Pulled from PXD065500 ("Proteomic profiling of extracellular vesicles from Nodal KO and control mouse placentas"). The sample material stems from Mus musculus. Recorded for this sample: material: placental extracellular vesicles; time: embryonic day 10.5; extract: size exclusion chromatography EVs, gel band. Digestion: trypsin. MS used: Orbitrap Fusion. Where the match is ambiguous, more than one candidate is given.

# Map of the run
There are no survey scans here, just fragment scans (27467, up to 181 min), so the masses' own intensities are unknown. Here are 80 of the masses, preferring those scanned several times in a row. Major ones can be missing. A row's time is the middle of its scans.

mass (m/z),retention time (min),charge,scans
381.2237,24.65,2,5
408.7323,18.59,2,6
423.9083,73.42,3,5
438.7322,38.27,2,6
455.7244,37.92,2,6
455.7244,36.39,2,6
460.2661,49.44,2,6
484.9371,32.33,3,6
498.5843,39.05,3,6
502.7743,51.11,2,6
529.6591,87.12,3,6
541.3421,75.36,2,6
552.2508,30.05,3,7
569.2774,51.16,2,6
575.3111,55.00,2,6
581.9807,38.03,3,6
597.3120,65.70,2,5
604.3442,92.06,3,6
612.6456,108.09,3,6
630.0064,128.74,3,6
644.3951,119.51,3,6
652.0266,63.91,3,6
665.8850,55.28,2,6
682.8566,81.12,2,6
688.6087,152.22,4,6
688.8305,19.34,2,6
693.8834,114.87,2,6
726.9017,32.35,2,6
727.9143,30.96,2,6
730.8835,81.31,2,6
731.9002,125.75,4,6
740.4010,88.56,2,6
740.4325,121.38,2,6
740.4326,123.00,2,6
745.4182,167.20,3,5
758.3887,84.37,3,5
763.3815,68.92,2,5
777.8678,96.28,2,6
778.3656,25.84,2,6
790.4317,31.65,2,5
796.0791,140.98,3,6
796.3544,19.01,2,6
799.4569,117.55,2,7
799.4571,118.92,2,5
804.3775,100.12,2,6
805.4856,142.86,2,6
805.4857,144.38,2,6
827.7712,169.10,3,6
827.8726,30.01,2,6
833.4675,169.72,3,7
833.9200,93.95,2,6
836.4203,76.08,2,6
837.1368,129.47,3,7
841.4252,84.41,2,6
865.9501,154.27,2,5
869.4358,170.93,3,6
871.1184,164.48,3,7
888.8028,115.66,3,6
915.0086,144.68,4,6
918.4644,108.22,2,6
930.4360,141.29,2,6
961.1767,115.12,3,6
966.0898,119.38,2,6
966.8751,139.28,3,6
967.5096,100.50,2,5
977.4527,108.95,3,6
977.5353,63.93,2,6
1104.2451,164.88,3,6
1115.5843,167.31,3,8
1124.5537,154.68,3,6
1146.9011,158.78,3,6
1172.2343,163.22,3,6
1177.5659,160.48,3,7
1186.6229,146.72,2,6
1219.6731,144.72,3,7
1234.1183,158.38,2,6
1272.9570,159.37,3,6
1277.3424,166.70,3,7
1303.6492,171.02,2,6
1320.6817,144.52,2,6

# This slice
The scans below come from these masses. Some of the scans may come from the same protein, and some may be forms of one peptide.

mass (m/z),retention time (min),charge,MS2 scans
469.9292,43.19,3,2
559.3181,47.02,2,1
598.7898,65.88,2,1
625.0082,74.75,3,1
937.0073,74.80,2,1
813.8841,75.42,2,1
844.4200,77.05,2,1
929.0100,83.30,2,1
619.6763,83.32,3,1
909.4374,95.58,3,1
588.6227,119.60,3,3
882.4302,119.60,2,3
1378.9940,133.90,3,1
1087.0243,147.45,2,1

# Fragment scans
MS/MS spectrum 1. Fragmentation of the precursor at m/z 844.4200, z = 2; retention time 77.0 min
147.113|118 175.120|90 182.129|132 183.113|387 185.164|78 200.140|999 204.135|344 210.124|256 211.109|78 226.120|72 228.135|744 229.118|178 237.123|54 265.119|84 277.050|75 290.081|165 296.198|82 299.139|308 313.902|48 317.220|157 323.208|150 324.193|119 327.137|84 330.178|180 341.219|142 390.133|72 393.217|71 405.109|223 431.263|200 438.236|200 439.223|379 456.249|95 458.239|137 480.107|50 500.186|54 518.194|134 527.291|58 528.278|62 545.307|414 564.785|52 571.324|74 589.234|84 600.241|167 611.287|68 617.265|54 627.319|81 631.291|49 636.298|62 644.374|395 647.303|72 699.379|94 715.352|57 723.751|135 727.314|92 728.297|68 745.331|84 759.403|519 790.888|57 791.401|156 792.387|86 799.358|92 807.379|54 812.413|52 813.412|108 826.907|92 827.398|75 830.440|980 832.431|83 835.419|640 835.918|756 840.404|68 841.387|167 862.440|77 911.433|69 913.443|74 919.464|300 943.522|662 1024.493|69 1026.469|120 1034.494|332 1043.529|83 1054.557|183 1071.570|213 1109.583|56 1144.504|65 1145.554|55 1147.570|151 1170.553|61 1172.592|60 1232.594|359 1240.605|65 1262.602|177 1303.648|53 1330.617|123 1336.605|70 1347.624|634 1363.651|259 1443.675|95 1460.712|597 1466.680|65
Proposed peptides:
  QVIDC[+58.0055]QLADVNNLGK: 90%
Protein: Cytosol aminopeptidase (Lap3, Q9CPY7)
Peaks accounted for: [(147.113, "y1+"), (200.140, "a2+"), (204.135, "y2+"), (210.124, "b2-H2O+"), (211.109, "b2-NH3+"), (228.135, "b2+"), (229.118, "int(ID)"), (277.050, "int(DC[+58.0055])"), (290.081, "int(C[+58.0055]Q)"), (317.220, "y3+"), (323.208, "b3-H2O+"), (324.193, "b3-NH3+"), (341.219, "b3+"), (390.133, "int(IDC[+58.0055])"), (405.109, "int(DC[+58.0055]Q)"), (431.263, "y4+"), (438.236, "b4-H2O+"), (439.223, "b4-NH3+"), (456.249, "b4+"), (518.194, "int(IDC[+58.0055]Q)"), (527.291, "y10-H2O++"), (528.278, "y5-NH3+"), (545.307, "y5+"), (600.241, "b5-NH3+"), (617.265, "b5+"), (644.374, "y6+"), (727.314, "b6-H2O+"), (728.297, "b6-NH3+"), (759.403, "y7+"), (813.412, "y8-NH3+"), (830.440, "y8+"), (835.419, "parent-H2O++"), (835.918, "parent-NH3++"), (840.404, "b7-H2O+"), (841.387, "b7-NH3+"), (911.433, "b8-H2O+"), (943.522, "y9+"), (1026.469, "b9-H2O+"), (1054.557, "y10-NH3+"), (1071.570, "y10+"), (1232.594, "y11+"), (1347.624, "y12+"), (1443.675, "y13-NH3+"), (1460.712, "y13+")]

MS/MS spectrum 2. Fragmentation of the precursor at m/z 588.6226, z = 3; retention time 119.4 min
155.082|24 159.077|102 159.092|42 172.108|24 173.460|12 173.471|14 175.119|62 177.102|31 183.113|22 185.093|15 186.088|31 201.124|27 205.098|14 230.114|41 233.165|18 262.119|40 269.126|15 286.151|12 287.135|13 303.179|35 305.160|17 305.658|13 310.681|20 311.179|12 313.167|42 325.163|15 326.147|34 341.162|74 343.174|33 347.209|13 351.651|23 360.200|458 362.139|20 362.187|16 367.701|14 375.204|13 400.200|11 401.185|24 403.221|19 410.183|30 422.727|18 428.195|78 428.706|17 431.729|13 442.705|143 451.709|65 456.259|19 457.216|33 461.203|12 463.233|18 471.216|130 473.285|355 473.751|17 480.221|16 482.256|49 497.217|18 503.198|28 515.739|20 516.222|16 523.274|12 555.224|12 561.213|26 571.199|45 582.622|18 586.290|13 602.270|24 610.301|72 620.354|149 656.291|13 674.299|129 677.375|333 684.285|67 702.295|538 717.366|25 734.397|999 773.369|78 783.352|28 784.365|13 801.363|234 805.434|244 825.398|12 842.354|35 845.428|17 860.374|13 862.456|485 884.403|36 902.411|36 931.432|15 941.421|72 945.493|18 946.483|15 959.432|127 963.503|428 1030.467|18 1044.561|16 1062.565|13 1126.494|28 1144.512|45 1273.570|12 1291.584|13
Proposed peptides:
  PGWSC[+58.0055]LVTGAGGFLGQR: 90%
Protein: 3 beta-hydroxysteroid dehydrogenase/Delta 5-->4-isomerase type 6 (Hsd3b6, O35469) (or a close relative)
Peaks accounted for: [(155.082, "b2+"), (159.077, "int(TG)"), (159.092, "immonium W"), (175.119, "y1+"), (177.102, "int(GF-CO)"), (183.113, "int(VT-H2O)"), (186.088, "int(GQ)"), (201.124, "int(VT)"), (205.098, "int(GF)"), (230.114, "int(TGA)"), (262.119, "int(GGF)"), (286.151, "y2-NH3+"), (287.135, "int(TGAG)"), (303.179, "y2+"), (310.681, "y5++"), (311.179, "y5++ iso1"), (313.167, "a3+"), (341.162, "b3+"), (343.174, "y3-NH3+"), (360.200, "y3+"), (362.139, "int(SC[+58.0055]L)"), (367.701, "y7++"), (375.204, "int(GGFL)"), (400.200, "a4+"), (403.221, "y8++"), (410.183, "b4-H2O+"), (428.195, "b4+"), (431.729, "y9++"), (456.259, "y4-NH3+"), (461.203, "int(SC[+58.0055]LV)"), (473.285, "y4+"), (482.256, "y10++"), (523.274, "y11-NH3++"), (571.199, "b5-H2O+"), (582.622, "parent-H2O+++"), (620.354, "y5+"), (674.299, "a6+"), (677.375, "y6+"), (684.285, "b6-H2O+"), (702.295, "b6+"), (717.366, "y7-NH3+"), (734.397, "y7+"), (773.369, "a7+"), (783.352, "b7-H2O+"), (784.365, "b7-H2O+ iso1"), (801.363, "b7+"), (805.434, "y8+"), (825.398, "y16-NH3++"), (845.428, "y9-NH3+"), (862.456, "y9+"), (884.403, "b8-H2O+"), (902.411, "b8+"), (931.432, "a9+"), (941.421, "b9-H2O+"), (945.493, "y10-H2O+"), (946.483, "y10-NH3+"), (959.432, "b9+"), (963.503, "y10+"), (1030.467, "b10+"), (1044.561, "y11-H2O+"), (1062.565, "y11+"), (1126.494, "b12-H2O+"), (1144.512, "b12+"), (1273.570, "b13-H2O+"), (1291.584, "b13+")]

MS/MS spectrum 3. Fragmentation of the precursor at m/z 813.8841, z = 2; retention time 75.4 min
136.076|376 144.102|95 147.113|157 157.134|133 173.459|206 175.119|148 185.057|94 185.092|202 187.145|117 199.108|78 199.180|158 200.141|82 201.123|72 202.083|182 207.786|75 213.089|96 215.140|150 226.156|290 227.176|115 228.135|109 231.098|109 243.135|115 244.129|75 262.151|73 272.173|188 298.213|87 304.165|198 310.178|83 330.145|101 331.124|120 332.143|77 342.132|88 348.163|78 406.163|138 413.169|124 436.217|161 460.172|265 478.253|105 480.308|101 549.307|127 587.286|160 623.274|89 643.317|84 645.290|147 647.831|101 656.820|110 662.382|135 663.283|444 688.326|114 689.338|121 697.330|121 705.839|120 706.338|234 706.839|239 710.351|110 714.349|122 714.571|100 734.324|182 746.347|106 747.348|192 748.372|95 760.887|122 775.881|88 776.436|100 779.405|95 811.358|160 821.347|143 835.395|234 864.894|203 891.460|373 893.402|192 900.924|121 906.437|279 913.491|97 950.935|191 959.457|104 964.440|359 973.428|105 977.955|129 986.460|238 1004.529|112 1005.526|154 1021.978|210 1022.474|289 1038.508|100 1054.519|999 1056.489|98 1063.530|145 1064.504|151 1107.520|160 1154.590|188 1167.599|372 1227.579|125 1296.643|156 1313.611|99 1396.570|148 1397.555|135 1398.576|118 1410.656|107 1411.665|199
Proposed peptides:
  SNEEIYDNLLSSSR: 99%
Protein: Prolactin-3C1 (Prl3c1, Q9QUN5)
Peaks accounted for: [(136.076, "immonium Y"), (175.119, "y1+"), (185.057, "b2-NH3+"), (202.083, "b2+"), (262.151, "y2+"), (331.124, "b3+"), (436.217, "y4+"), (460.172, "b4+"), (549.307, "y5+"), (662.382, "y6+"), (776.436, "y7+"), (891.460, "y8+"), (1054.519, "y9+"), (1167.599, "y10+"), (1296.643, "y11+")]

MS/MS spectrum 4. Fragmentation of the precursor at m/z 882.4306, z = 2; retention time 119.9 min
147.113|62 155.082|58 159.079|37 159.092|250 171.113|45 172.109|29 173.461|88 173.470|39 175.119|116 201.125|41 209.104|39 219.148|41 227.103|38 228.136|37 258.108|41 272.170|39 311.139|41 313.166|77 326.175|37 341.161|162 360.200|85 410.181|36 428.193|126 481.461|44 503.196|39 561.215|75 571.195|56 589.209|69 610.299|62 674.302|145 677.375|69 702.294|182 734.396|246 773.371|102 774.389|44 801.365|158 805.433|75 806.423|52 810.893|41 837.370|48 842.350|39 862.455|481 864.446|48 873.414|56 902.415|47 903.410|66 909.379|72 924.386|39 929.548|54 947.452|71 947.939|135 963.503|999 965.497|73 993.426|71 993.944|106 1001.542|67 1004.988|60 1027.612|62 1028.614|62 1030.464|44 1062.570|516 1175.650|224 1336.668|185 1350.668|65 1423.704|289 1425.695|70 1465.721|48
Same neutral mass as scan 2, in a different charge state. The peaks in common include scan 2's y1+, y3+, y6+, y7+, y8+, y9+, y10+ and y11+.
Proposed peptides:
  PGWSC[+58.0055]LVTGAGGFLGQR: 90%
Protein: 3 beta-hydroxysteroid dehydrogenase/Delta 5-->4-isomerase type 6 (Hsd3b6, O35469) (or a close relative)
Peaks accounted for: [(155.082, "b2+"), (159.079, "int(TG)"), (159.092, "immonium W"), (171.113, "int(LG)"), (175.119, "y1+"), (201.125, "int(VT)"), (313.166, "a3+"), (341.161, "b3+"), (360.200, "y3+"), (410.181, "b4-H2O+"), (428.193, "b4+"), (561.215, "a5+"), (571.195, "b5-H2O+"), (589.209, "b5+"), (674.302, "a6+"), (677.375, "y6+"), (702.294, "b6+"), (734.396, "y7+"), (773.371, "a7+"), (801.365, "b7+"), (805.433, "y8+"), (862.455, "y9+"), (902.415, "b8+"), (963.503, "y10+"), (1030.464, "b10+"), (1062.570, "y11+"), (1175.650, "y12+"), (1336.668, "y13+"), (1423.704, "y14+")]

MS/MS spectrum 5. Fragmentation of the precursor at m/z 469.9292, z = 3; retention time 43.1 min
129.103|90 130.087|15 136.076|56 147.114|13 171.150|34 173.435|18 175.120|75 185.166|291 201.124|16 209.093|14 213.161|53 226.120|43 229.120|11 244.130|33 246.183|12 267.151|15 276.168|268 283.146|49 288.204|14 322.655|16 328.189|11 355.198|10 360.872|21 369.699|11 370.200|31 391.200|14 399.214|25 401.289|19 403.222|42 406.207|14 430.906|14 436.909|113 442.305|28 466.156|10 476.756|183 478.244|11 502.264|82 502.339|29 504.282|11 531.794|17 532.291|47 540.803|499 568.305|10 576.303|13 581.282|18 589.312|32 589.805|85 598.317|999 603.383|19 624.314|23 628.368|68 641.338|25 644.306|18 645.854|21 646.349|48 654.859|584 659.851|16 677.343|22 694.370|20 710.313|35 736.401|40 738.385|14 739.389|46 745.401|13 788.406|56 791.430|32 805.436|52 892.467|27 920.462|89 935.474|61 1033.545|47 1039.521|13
Proposed peptides:
  VLDKFFRPETR: 99%
Protein: 3 beta-hydroxysteroid dehydrogenase/Delta 5-->4-isomerase type 6 (Hsd3b6, O35469)
Peaks accounted for: [(175.120, "y1+"), (185.166, "a2+"), (201.124, "int(LD-CO)"), (213.161, "b2+"), (229.120, "int(LD)"), (244.130, "int(DK)"), (276.168, "y2+"), (328.189, "b3+"), (360.872, "y8+++"), (391.200, "int(DKF)"), (399.214, "y9+++"), (403.222, "y6++"), (436.909, "y10+++"), (476.756, "y7++"), (502.264, "y4+"), (504.282, "int(LDKF)"), (531.794, "y8-H2O++"), (532.291, "y8-NH3++"), (540.803, "y8++"), (589.312, "y9-H2O++"), (589.805, "y9-NH3++"), (598.317, "y9++"), (641.338, "y5-NH3+"), (645.854, "y10-H2O++"), (646.349, "y10-NH3++"), (654.859, "y10++"), (788.406, "y6-NH3+"), (805.436, "y6+"), (935.474, "y7-NH3+")]

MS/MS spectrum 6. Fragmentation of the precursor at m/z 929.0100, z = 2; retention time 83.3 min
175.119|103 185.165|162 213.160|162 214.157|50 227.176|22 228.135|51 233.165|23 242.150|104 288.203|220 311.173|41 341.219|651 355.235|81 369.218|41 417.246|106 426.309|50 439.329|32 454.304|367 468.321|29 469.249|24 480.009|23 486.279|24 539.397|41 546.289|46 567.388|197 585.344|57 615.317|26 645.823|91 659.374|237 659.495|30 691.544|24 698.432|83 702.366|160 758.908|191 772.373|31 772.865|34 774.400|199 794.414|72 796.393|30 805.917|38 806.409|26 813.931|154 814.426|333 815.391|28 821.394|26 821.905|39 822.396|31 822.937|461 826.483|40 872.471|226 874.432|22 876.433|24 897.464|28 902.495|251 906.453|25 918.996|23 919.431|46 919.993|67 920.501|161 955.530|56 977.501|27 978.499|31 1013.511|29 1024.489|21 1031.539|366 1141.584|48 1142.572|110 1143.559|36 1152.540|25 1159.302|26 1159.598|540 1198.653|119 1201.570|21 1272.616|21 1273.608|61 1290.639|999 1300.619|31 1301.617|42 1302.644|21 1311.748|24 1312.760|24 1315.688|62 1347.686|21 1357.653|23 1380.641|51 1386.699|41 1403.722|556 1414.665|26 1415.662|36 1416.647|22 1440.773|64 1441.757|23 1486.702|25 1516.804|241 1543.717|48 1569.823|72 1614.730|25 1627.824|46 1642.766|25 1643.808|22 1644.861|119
Proposed peptides:
  IVQLLMQEKDLEEIR: 99%
Protein: 3 beta-hydroxysteroid dehydrogenase/Delta 5-->4-isomerase type 6 (Hsd3b6, O35469)
Peaks accounted for: [(175.119, "y1+"), (185.165, "a2+"), (213.160, "b2+"), (214.157, "int(QL-CO)"), (227.176, "int(LL)"), (228.135, "int(VQ)"), (242.150, "int(QL)"), (288.203, "y2+"), (341.219, "b3+"), (355.235, "int(QLL)"), (417.246, "y3+"), (426.309, "a4+"), (454.304, "b4+"), (486.279, "int(QLLM)"), (539.397, "a5+"), (546.289, "y4+"), (567.388, "b5+"), (645.823, "y10++"), (659.374, "y5+"), (698.432, "b6+"), (702.366, "y11++"), (758.908, "y12++"), (774.400, "y6+"), (813.931, "y13-H2O++"), (814.426, "y13-NH3++"), (822.937, "y13++"), (826.483, "b7+"), (872.471, "y14++"), (902.495, "y7+"), (920.501, "parent-NH3++"), (955.530, "b8+"), (1031.539, "y8+"), (1141.584, "y9-H2O+"), (1142.572, "y9-NH3+"), (1143.559, "y9-NH3+ iso1"), (1159.598, "y9+"), (1198.653, "b10+"), (1272.616, "y10-H2O+"), (1273.608, "y10-NH3+"), (1290.639, "y10+"), (1311.748, "b11+"), (1312.760, "b11+ iso1"), (1386.699, "y11-NH3+"), (1403.722, "y11+"), (1440.773, "b12+"), (1441.757, "b12+ iso1"), (1516.804, "y12+"), (1569.823, "b13+"), (1627.824, "y13-NH3+"), (1644.861, "y13+")]

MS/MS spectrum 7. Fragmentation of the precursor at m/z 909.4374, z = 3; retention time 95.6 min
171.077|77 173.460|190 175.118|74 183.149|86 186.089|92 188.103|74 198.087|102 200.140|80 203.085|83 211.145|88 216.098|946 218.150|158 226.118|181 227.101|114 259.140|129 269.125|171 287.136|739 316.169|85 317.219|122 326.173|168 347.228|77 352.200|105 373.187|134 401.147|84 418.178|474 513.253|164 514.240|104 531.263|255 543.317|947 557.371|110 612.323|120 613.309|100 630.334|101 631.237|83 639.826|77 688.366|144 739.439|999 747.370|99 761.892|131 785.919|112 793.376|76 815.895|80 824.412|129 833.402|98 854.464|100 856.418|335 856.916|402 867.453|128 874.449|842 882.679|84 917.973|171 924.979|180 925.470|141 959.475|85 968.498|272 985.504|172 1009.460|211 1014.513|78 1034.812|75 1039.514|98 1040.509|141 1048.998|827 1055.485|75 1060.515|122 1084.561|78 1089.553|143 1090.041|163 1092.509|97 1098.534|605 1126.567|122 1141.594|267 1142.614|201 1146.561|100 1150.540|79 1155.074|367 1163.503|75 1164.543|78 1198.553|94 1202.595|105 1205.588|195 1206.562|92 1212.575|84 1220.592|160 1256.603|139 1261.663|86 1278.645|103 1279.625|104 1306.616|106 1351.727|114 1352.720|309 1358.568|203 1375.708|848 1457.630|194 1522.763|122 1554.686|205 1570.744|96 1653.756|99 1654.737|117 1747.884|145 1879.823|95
Proposed peptides:
  NTAMLVC[+58.0055]STPQFPHGVMDPVPEVAK: 90%
Protein: Sphingosine-1-phosphate lyase 1 (Sgpl1, Q8R0X7)
Peaks accounted for: [(188.103, "a2+"), (198.087, "b2-H2O+"), (200.140, "y2-H2O+"), (203.085, "int(AM)"), (216.098, "b2+"), (218.150, "y2+"), (226.118, "int(PQ)"), (227.101, "int(PE)"), (259.140, "a3+"), (269.125, "b3-H2O+"), (287.136, "b3+"), (316.169, "int(AML)"), (317.219, "y3+"), (326.173, "int(VPE)"), (373.187, "int(PQF)"), (401.147, "b4-NH3+"), (418.178, "b4+"), (513.253, "b5-H2O+"), (514.240, "b5-NH3+"), (531.263, "b5+"), (543.317, "y5+"), (612.323, "b6-H2O+"), (613.309, "b6-NH3+"), (630.334, "b6+"), (639.826, "y12++"), (688.366, "y13++"), (739.439, "y7+"), (761.892, "y14++"), (793.376, "b14++"), (854.464, "y8+"), (874.449, "y16++"), (924.979, "y17++"), (925.470, "y17++ iso1"), (959.475, "y18-H2O++"), (968.498, "y18++"), (985.504, "y9+"), (1048.998, "y19++"), (1084.561, "y10+"), (1092.509, "b20++"), (1098.534, "y20++"), (1141.594, "y11+"), (1142.614, "y11+ iso1"), (1146.561, "y21-NH3++"), (1155.074, "y21++"), (1220.592, "y22++"), (1278.645, "y12+"), (1306.616, "y24++"), (1375.708, "y13+"), (1522.763, "y14+"), (1747.884, "y16+")]

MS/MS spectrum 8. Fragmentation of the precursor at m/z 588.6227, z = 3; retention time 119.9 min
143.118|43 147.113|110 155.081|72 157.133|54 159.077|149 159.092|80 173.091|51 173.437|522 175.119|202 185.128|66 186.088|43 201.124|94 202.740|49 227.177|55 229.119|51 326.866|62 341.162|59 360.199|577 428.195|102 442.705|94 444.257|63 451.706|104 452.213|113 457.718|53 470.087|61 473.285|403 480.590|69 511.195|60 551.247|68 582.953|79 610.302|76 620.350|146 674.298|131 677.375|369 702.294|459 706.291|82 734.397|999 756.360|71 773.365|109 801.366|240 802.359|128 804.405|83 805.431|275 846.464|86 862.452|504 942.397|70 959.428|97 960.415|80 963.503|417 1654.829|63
The same precursor as scan 2. Shared peaks include that scan's y3+, y4+, y5+, y6+, y7+, y8+, y9+ and y10+.
Proposed peptides:
  PGWSC[+58.0055]LVTGAGGFLGQR: 90%
Protein: 3 beta-hydroxysteroid dehydrogenase/Delta 5-->4-isomerase type 6 (Hsd3b6, O35469) (or a close relative)
Peaks accounted for: [(155.081, "b2+"), (159.077, "int(TG)"), (159.092, "immonium W"), (175.119, "y1+"), (186.088, "int(GQ)"), (201.124, "int(VT)"), (341.162, "b3+"), (360.199, "y3+"), (428.195, "b4+"), (473.285, "y4+"), (582.953, "parent-NH3+++"), (620.350, "y5+"), (674.298, "a6+"), (677.375, "y6+"), (702.294, "b6+"), (734.397, "y7+"), (773.365, "a7+"), (801.366, "b7+"), (802.359, "b7+ iso1"), (805.431, "y8+"), (862.452, "y9+"), (959.428, "b9+"), (963.503, "y10+")]

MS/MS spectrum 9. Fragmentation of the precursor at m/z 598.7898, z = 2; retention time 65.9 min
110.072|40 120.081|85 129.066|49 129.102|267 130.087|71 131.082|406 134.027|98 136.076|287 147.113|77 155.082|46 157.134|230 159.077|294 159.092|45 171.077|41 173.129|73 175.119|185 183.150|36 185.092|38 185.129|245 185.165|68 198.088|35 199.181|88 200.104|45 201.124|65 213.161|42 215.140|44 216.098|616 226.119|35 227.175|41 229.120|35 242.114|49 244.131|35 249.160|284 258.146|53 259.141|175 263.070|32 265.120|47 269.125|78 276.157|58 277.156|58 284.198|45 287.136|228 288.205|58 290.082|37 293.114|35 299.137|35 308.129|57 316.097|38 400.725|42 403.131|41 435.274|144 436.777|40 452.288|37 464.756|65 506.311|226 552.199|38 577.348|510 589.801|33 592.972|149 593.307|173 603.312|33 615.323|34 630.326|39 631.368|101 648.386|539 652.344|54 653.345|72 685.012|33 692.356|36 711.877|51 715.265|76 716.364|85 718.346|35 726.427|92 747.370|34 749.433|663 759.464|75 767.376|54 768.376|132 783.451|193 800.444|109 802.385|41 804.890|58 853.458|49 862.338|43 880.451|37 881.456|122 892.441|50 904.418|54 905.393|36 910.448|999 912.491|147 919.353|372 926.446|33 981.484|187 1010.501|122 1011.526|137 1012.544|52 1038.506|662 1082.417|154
Proposed peptides:
  SAGAC[+58.0055]TAAAFLR: 90%
Protein: Cytosol aminopeptidase (Lap3, Q9CPY7)
Peaks accounted for: [(120.081, "immonium F"), (129.066, "int(AG)"), (131.082, "a2+"), (159.077, "b2+"), (175.119, "y1+"), (198.088, "b3-H2O+"), (200.104, "int(AGA)"), (216.098, "b3+"), (226.119, "int(TAA-H2O)"), (244.131, "int(TAA)"), (259.141, "a4+"), (263.070, "int(C[+58.0055]T)"), (269.125, "b4-H2O+"), (287.136, "b4+"), (288.205, "y2+"), (290.082, "int(GAC[+58.0055])"), (435.274, "y3+"), (506.311, "y4+"), (577.348, "y5+"), (648.386, "y6+"), (749.433, "y7+"), (892.441, "y8-H2O+"), (910.448, "y8+"), (981.484, "y9+"), (1038.506, "y10+")]

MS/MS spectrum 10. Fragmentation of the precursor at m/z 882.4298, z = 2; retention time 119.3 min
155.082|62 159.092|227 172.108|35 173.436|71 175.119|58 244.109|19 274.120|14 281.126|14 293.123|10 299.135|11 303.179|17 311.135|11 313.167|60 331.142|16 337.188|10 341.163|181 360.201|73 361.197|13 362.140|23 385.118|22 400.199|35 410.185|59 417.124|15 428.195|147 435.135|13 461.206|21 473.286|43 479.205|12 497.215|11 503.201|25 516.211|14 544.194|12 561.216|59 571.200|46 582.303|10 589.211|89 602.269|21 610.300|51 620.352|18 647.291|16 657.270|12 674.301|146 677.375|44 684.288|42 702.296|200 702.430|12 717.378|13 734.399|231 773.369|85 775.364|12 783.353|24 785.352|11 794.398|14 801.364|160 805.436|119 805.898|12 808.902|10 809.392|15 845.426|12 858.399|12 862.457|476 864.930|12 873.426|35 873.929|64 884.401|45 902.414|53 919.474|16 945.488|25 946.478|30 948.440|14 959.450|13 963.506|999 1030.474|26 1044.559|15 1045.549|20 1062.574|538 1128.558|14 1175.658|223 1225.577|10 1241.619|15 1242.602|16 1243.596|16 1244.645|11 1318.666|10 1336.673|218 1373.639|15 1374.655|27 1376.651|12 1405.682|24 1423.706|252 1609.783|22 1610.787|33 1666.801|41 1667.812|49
The same neutral mass as scan 2, in a different charge state and at about the same time. The peaks in common include that scan's y4+, y5+, y6+, y7+, y8+, y9+, y10+ and y11+.
Proposed peptides:
  PGWSC[+58.0055]LVTGAGGFLGQR: 90%
Protein: 3 beta-hydroxysteroid dehydrogenase/Delta 5-->4-isomerase type 6 (Hsd3b6, O35469) (or a close relative)
Peaks accounted for: [(155.082, "b2+"), (159.092, "immonium W"), (175.119, "y1+"), (244.109, "int(GW)"), (274.120, "int(WS)"), (303.179, "y2+"), (313.167, "a3+"), (331.142, "int(GWS)"), (341.163, "b3+"), (360.201, "y3+"), (362.140, "int(SC[+58.0055]L)"), (400.199, "a4+"), (410.185, "b4-H2O+"), (417.124, "int(WSC[+58.0055]-H2O)"), (428.195, "b4+"), (435.135, "int(WSC[+58.0055])"), (461.206, "int(SC[+58.0055]LV)"), (473.286, "y4+"), (561.216, "a5+"), (571.200, "b5-H2O+"), (589.211, "b5+"), (620.352, "y5+"), (674.301, "a6+"), (677.375, "y6+"), (684.288, "b6-H2O+"), (702.296, "b6+"), (717.378, "y7-NH3+"), (734.399, "y7+"), (773.369, "a7+"), (783.353, "b7-H2O+"), (801.364, "b7+"), (805.436, "y8+"), (845.426, "y9-NH3+"), (862.457, "y9+"), (873.426, "parent-H2O++"), (873.929, "parent-NH3++"), (884.401, "b8-H2O+"), (902.414, "b8+"), (945.488, "y10-H2O+"), (946.478, "y10-NH3+"), (963.506, "y10+"), (1030.474, "b10+"), (1044.559, "y11-H2O+"), (1045.549, "y11-NH3+"), (1062.574, "y11+"), (1175.658, "y12+"), (1318.666, "y13-H2O+"), (1336.673, "y13+"), (1423.706, "y14+"), (1609.783, "y15+"), (1610.787, "y15+ iso1"), (1666.801, "y16+"), (1667.812, "y16+ iso1")]

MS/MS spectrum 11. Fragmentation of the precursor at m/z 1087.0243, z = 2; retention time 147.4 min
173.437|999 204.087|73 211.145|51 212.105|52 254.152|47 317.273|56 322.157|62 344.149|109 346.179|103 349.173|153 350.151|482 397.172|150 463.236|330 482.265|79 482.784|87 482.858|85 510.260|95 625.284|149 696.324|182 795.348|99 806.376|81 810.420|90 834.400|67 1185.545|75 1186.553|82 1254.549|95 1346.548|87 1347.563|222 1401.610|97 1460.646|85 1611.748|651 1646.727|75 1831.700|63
Proposed peptides:
  YWLVPIFSSLGDGC[+58.0055]SFPAR: 90%
Protein: Palmitoyltransferase ZDHHC20 (Zdhhc20, Q5Y5T1)
Peaks accounted for: [(322.157, "a2+"), (350.151, "b2+"), (463.236, "b3+"), (795.348, "y7+"), (806.376, "y15++"), (1254.549, "y12+"), (1401.610, "y13+"), (1611.748, "y15+")]

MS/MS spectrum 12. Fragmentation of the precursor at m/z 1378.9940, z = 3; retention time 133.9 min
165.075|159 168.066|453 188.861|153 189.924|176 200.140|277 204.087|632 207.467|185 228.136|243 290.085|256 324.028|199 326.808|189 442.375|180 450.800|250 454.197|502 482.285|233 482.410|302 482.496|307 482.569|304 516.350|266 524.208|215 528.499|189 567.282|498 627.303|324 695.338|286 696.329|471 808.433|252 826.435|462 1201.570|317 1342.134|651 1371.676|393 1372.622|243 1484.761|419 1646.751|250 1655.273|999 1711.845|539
Proposed peptides:
  QVQDLELPSVEVDPC[+58.0055]GDAQAAAEGAVLGLYEYDDLKQK: 60%
  something else: 40%
Protein: Cytosol aminopeptidase (Lap3, Q9CPY7), if the peptide is right
Peaks accounted for: [(200.140, "a2+"), (228.136, "b2+"), (454.197, "b4-NH3+"), (516.350, "y4+"), (567.282, "b5-NH3+"), (627.303, "int(PSVEVD)"), (695.338, "b6-H2O+"), (826.435, "b7+"), (1201.570, "y9+"), (1342.134, "y25++"), (1371.676, "y11+"), (1484.761, "y12+"), (1646.751, "y31-NH3++"), (1655.273, "y31++")]

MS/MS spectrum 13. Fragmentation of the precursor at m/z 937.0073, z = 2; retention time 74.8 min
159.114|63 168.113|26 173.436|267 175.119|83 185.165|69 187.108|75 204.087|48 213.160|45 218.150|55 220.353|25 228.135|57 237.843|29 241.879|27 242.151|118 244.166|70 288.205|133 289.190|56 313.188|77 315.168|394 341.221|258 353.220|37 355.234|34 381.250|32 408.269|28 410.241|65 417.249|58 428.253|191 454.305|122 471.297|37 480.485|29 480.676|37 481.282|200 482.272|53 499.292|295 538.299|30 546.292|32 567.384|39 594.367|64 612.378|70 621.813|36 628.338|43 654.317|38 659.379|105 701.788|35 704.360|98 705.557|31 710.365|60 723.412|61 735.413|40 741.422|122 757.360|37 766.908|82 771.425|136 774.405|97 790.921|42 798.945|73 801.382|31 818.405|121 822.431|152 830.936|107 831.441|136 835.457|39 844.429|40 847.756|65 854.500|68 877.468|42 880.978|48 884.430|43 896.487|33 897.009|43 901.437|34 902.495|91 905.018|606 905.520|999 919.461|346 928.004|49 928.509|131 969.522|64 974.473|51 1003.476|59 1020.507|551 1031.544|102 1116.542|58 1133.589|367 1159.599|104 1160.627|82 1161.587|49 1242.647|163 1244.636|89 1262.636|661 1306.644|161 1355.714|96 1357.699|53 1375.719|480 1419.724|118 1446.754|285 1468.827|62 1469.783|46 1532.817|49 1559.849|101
Relative to scan 6, this peptide measures about 15.99 Da heavier. Shared peaks include that scan's y2+, y3+, y4+, y5+, y6+, y7+, y8+ and y9+. Shifted by that mass, divided by the ion's charge: scan 6's y10+ to 1306.644, y11+ to 1419.724, y11++ to 710.365, y12+ to 1532.817, y12++ to 766.908.
Proposed peptides:
  IVQLLM(+15.99)QEKDLEEIR: 99%
Protein: 3 beta-hydroxysteroid dehydrogenase/Delta 5-->4-isomerase type 6 (Hsd3b6, O35469)
Peaks accounted for: [(175.119, "y1+"), (185.165, "a2+"), (213.160, "b2+"), (288.205, "y2+"), (341.221, "b3+"), (417.249, "y3+"), (454.305, "b4+"), (546.292, "y4+"), (567.384, "b5+"), (659.379, "y5+"), (710.365, "y11++"), (766.908, "y12++"), (774.405, "y6+"), (798.945, "y13-CH4SO++"), (822.431, "y13-NH3++"), (830.936, "y13++"), (831.441, "y13++ iso1"), (902.495, "y7+"), (905.018, "parent-CH4SO++"), (905.520, "parent-CH4SO++ iso1"), (928.004, "parent-H2O++"), (928.509, "parent-NH3++"), (1031.544, "y8+"), (1159.599, "y9+"), (1242.647, "y10-CH4SO+"), (1306.644, "y10+"), (1355.714, "y11-CH4SO+"), (1419.724, "y11+"), (1468.827, "y12-CH4SO+"), (1532.817, "y12+")]
Apparently also in the isolation window: SVQLAIEITTNSQEAAAK [z=2] - b2+ 187.108, y2+ 218.150, y3+ 289.190, b3+ 315.168, b4+ 428.253, b5+ 499.292, b6+ 612.378, y7+ 704.360, b7+ 741.422, y8+ 818.405, b8+ 854.500, y9+ 919.461, y10+ 1020.507, y11+ 1133.589, y12+ 1262.636, y13+ 1375.719, y14+ 1446.754, y15+ 1559.849

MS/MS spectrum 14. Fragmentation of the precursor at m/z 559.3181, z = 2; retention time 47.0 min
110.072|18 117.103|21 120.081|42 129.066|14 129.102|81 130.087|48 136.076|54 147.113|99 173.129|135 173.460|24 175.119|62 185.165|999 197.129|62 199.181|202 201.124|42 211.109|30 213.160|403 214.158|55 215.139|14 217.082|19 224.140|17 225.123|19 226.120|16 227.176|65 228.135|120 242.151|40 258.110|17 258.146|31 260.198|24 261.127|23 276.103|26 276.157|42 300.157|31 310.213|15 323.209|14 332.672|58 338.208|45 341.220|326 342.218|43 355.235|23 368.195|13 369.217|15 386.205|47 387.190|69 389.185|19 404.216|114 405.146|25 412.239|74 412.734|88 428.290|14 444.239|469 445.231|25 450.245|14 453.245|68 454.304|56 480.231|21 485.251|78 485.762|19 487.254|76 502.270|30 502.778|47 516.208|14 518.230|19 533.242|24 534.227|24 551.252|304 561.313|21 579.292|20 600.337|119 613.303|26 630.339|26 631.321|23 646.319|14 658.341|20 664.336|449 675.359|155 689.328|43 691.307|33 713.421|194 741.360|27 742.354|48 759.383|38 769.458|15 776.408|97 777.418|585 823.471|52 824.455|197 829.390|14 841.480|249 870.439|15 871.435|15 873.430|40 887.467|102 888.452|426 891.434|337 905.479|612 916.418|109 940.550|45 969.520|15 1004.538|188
Compared with scan 13, this peptide measures about 755.38 Da lighter. Shared peaks include scan 13's b2+, b3+ and b4+. Shifted by that mass, divided by the ion's charge: that scan's y7+ to 147.113 (y1+ here), y9+ to 404.216 (y3+ here), y10+ to 551.252 (y4+ here), y11+ to 664.336 (y5+ here), y11++ to 332.672 (y5++ here).
Proposed peptides:
  IVQLLM(+15.99)QEK: 99%
Protein: 3 beta-hydroxysteroid dehydrogenase/Delta 5-->4-isomerase type 6 (Hsd3b6, O35469)
Peaks accounted for: [(129.102, "y1-H2O+"), (130.087, "y1-NH3+"), (147.113, "y1+"), (185.165, "a2+"), (213.160, "b2+"), (214.158, "int(QL-CO)"), (228.135, "int(VQ)"), (242.151, "int(QL)"), (258.110, "int(QE)"), (258.146, "y2-H2O+"), (261.127, "int(LM(+15.99))"), (276.103, "int(M(+15.99)Q)"), (276.157, "y2+"), (323.209, "b3-H2O+"), (332.672, "y5++"), (341.220, "b3+"), (342.218, "b3+ iso1"), (355.235, "int(QLL)"), (386.205, "y3-H2O+"), (387.190, "y3-NH3+"), (389.185, "int(LM(+15.99)Q)"), (404.216, "y3+"), (405.146, "int(M(+15.99)QE)"), (444.239, "y7-H2O++"), (453.245, "y7++"), (454.304, "b4+"), (487.254, "y4-CH4SO+"), (502.270, "int(QLLM(+15.99))"), (502.778, "y8++"), (518.230, "int(LM(+15.99)QE)"), (533.242, "y4-H2O+"), (534.227, "y4-NH3+"), (551.252, "y4+"), (600.337, "y5-CH4SO+"), (646.319, "y5-H2O+"), (664.336, "y5+"), (713.421, "y6-CH4SO+"), (777.418, "y6+"), (841.480, "y7-CH4SO+"), (887.467, "y7-H2O+"), (888.452, "y7-NH3+"), (905.479, "y7+"), (940.550, "y8-CH4SO+")]
Apparently also in the isolation window: IIDTPQFQR [z=2] - y1+ 175.119, b2+ 227.176, y3+ 450.245, y5+ 675.359, y6+ 776.408, y7+ 891.434

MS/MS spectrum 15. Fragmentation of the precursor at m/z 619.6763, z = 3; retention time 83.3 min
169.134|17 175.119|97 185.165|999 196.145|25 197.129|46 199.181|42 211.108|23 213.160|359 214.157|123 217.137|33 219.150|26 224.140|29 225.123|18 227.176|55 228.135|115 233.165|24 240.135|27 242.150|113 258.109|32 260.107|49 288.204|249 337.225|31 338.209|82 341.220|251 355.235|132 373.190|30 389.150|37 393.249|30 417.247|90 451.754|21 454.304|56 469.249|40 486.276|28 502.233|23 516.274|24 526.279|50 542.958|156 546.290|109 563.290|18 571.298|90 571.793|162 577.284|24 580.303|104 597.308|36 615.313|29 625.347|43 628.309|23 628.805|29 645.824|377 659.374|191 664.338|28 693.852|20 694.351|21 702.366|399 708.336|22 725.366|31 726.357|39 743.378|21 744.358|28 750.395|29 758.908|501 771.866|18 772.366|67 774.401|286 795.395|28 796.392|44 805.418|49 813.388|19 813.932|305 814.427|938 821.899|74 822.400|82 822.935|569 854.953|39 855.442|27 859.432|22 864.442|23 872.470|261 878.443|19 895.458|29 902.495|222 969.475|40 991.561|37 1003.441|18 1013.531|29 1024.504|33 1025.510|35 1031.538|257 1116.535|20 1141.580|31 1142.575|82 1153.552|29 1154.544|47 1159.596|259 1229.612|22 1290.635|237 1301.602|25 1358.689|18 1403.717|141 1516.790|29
Same neutral mass as scan 6, at another charge and at about the same time. Recurring here: scan 6's y9+, y10+, y10++, y11+, y11++, y12++, y13++ and y14++.
Proposed peptides:
  IVQLLMQEKDLEEIR: 99%
Protein: 3 beta-hydroxysteroid dehydrogenase/Delta 5-->4-isomerase type 6 (Hsd3b6, O35469)
Peaks accounted for: [(175.119, "y1+"), (185.165, "a2+"), (199.181, "int(LL-CO)"), (213.160, "b2+"), (214.157, "int(QL-CO)"), (227.176, "int(LL)"), (228.135, "int(VQ)"), (242.150, "int(QL)"), (258.109, "int(QE)"), (260.107, "int(MQ)"), (288.204, "y2+"), (341.220, "b3+"), (355.235, "int(QLL)"), (373.190, "int(LMQ)"), (389.150, "int(MQE)"), (417.247, "y3+"), (451.754, "y7++"), (454.304, "b4+"), (486.276, "int(QLLM)"), (502.233, "int(LMQE)"), (516.274, "y8++"), (546.290, "y4+"), (571.298, "y9-H2O++"), (571.793, "y9-NH3++"), (580.303, "y9++"), (645.824, "y10++"), (659.374, "y5+"), (693.852, "y11-NH3++"), (694.351, "y11-NH3++ iso1"), (702.366, "y11++"), (750.395, "y12-NH3++"), (758.908, "y12++"), (774.401, "y6+"), (813.932, "y13-H2O++"), (814.427, "y13-NH3++"), (822.935, "y13++"), (872.470, "y14++"), (902.495, "y7+"), (1013.531, "y8-H2O+"), (1031.538, "y8+"), (1141.580, "y9-H2O+"), (1142.575, "y9-NH3+"), (1159.596, "y9+"), (1290.635, "y10+"), (1403.717, "y11+")]

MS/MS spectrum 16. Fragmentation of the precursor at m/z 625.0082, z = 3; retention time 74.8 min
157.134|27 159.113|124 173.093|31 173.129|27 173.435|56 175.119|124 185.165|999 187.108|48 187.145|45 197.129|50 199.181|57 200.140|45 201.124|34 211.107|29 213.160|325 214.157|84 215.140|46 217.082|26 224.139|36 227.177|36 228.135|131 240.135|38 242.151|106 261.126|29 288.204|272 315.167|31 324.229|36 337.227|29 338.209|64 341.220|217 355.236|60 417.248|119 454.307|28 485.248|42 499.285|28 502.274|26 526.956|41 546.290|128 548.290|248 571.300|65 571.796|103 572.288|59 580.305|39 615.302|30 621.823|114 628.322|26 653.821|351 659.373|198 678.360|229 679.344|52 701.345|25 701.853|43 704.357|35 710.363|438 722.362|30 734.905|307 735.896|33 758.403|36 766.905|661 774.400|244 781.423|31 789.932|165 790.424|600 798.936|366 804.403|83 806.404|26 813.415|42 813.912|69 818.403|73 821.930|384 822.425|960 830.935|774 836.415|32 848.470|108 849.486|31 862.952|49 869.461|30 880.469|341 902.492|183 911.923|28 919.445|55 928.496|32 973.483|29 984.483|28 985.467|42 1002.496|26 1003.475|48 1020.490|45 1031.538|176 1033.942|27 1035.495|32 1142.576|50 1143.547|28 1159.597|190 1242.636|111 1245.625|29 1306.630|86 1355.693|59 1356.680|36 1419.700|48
The same neutral mass as scan 13, in a different charge state and at about the same time. Recurring here: that scan's y6+, y7+, y8+, y9+, y10+, y11++, y12++ and y13++.
Proposed peptides:
  IVQLLM(+15.99)QEKDLEEIR: 99%
Protein: 3 beta-hydroxysteroid dehydrogenase/Delta 5-->4-isomerase type 6 (Hsd3b6, O35469)
Peaks accounted for: [(175.119, "y1+"), (185.165, "a2+"), (199.181, "int(LL-CO)"), (200.140, "int(VQ-CO)"), (213.160, "b2+"), (214.157, "int(QL-CO)"), (227.177, "int(LL)"), (228.135, "int(VQ)"), (242.151, "int(QL)"), (261.126, "int(LM(+15.99))"), (288.204, "y2+"), (341.220, "b3+"), (355.236, "int(QLL)"), (417.248, "y3+"), (454.307, "b4+"), (502.274, "int(QLLM(+15.99))"), (546.290, "y4+"), (571.300, "y9-H2O++"), (571.796, "y9-NH3++"), (572.288, "y9-NH3++ iso1"), (580.305, "y9++"), (621.823, "y10-CH4SO++"), (653.821, "y10++"), (659.373, "y5+"), (678.360, "y11-CH4SO++"), (701.853, "y11-NH3++"), (710.363, "y11++"), (734.905, "y12-CH4SO++"), (766.905, "y12++"), (774.400, "y6+"), (798.936, "y13-CH4SO++"), (821.930, "y13-H2O++"), (822.425, "y13-NH3++"), (830.935, "y13++"), (848.470, "y14-CH4SO++"), (880.469, "y14++"), (902.492, "y7+"), (1031.538, "y8+"), (1142.576, "y9-NH3+"), (1159.597, "y9+"), (1242.636, "y10-CH4SO+"), (1306.630, "y10+")]

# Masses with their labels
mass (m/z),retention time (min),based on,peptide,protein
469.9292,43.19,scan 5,VLDKFFRPETR,Hsd3b6
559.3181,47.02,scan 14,IVQLLM(+15.99)QEK,Hsd3b6
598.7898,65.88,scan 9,SAGAC[+58.0055]TAAAFLR,Lap3
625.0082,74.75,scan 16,IVQLLM(+15.99)QEKDLEEIR,Hsd3b6
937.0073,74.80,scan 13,IVQLLM(+15.99)QEKDLEEIR,Hsd3b6
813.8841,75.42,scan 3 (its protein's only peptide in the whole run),SNEEIYDNLLSSSR,Prl3c1 (rests on one peptide)
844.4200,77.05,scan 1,QVIDC[+58.0055]QLADVNNLGK,Lap3
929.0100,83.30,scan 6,IVQLLMQEKDLEEIR,Hsd3b6
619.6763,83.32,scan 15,IVQLLMQEKDLEEIR,Hsd3b6
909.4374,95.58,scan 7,NTAMLVC[+58.0055]STPQFPHGVMDPVPEVAK,Sgpl1
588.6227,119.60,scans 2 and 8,PGWSC[+58.0055]LVTGAGGFLGQR,Hsd3b6 (or a close relative)
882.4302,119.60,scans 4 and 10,PGWSC[+58.0055]LVTGAGGFLGQR,Hsd3b6 (or a close relative)
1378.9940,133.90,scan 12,QVQDLELPSVEVDPC[+58.0055]GDAQAAAEGAVLGLYEYDDLKQK (uncertain),"Lap3, if the peptide is right"
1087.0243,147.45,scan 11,YWLVPIFSSLGDGC[+58.0055]SFPAR,Zdhhc20

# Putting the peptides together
- Scans 1 and 9: 2 peptides of Cytosol aminopeptidase (Lap3, Q9CPY7). These scans cover residues 441-455 and 458-469 of its 519 residues. Scan 12 may belong here too.
- Scans 2, 4, 5, 6, 8, 10, 13, 14, 15 and 16: 4 peptides of 3 beta-hydroxysteroid dehydrogenase/Delta 5-->4-isomerase type 6 (Hsd3b6, O35469). These scans cover residues 2-44 of its 373 residues. 1 of the peptides could also come from a close relative.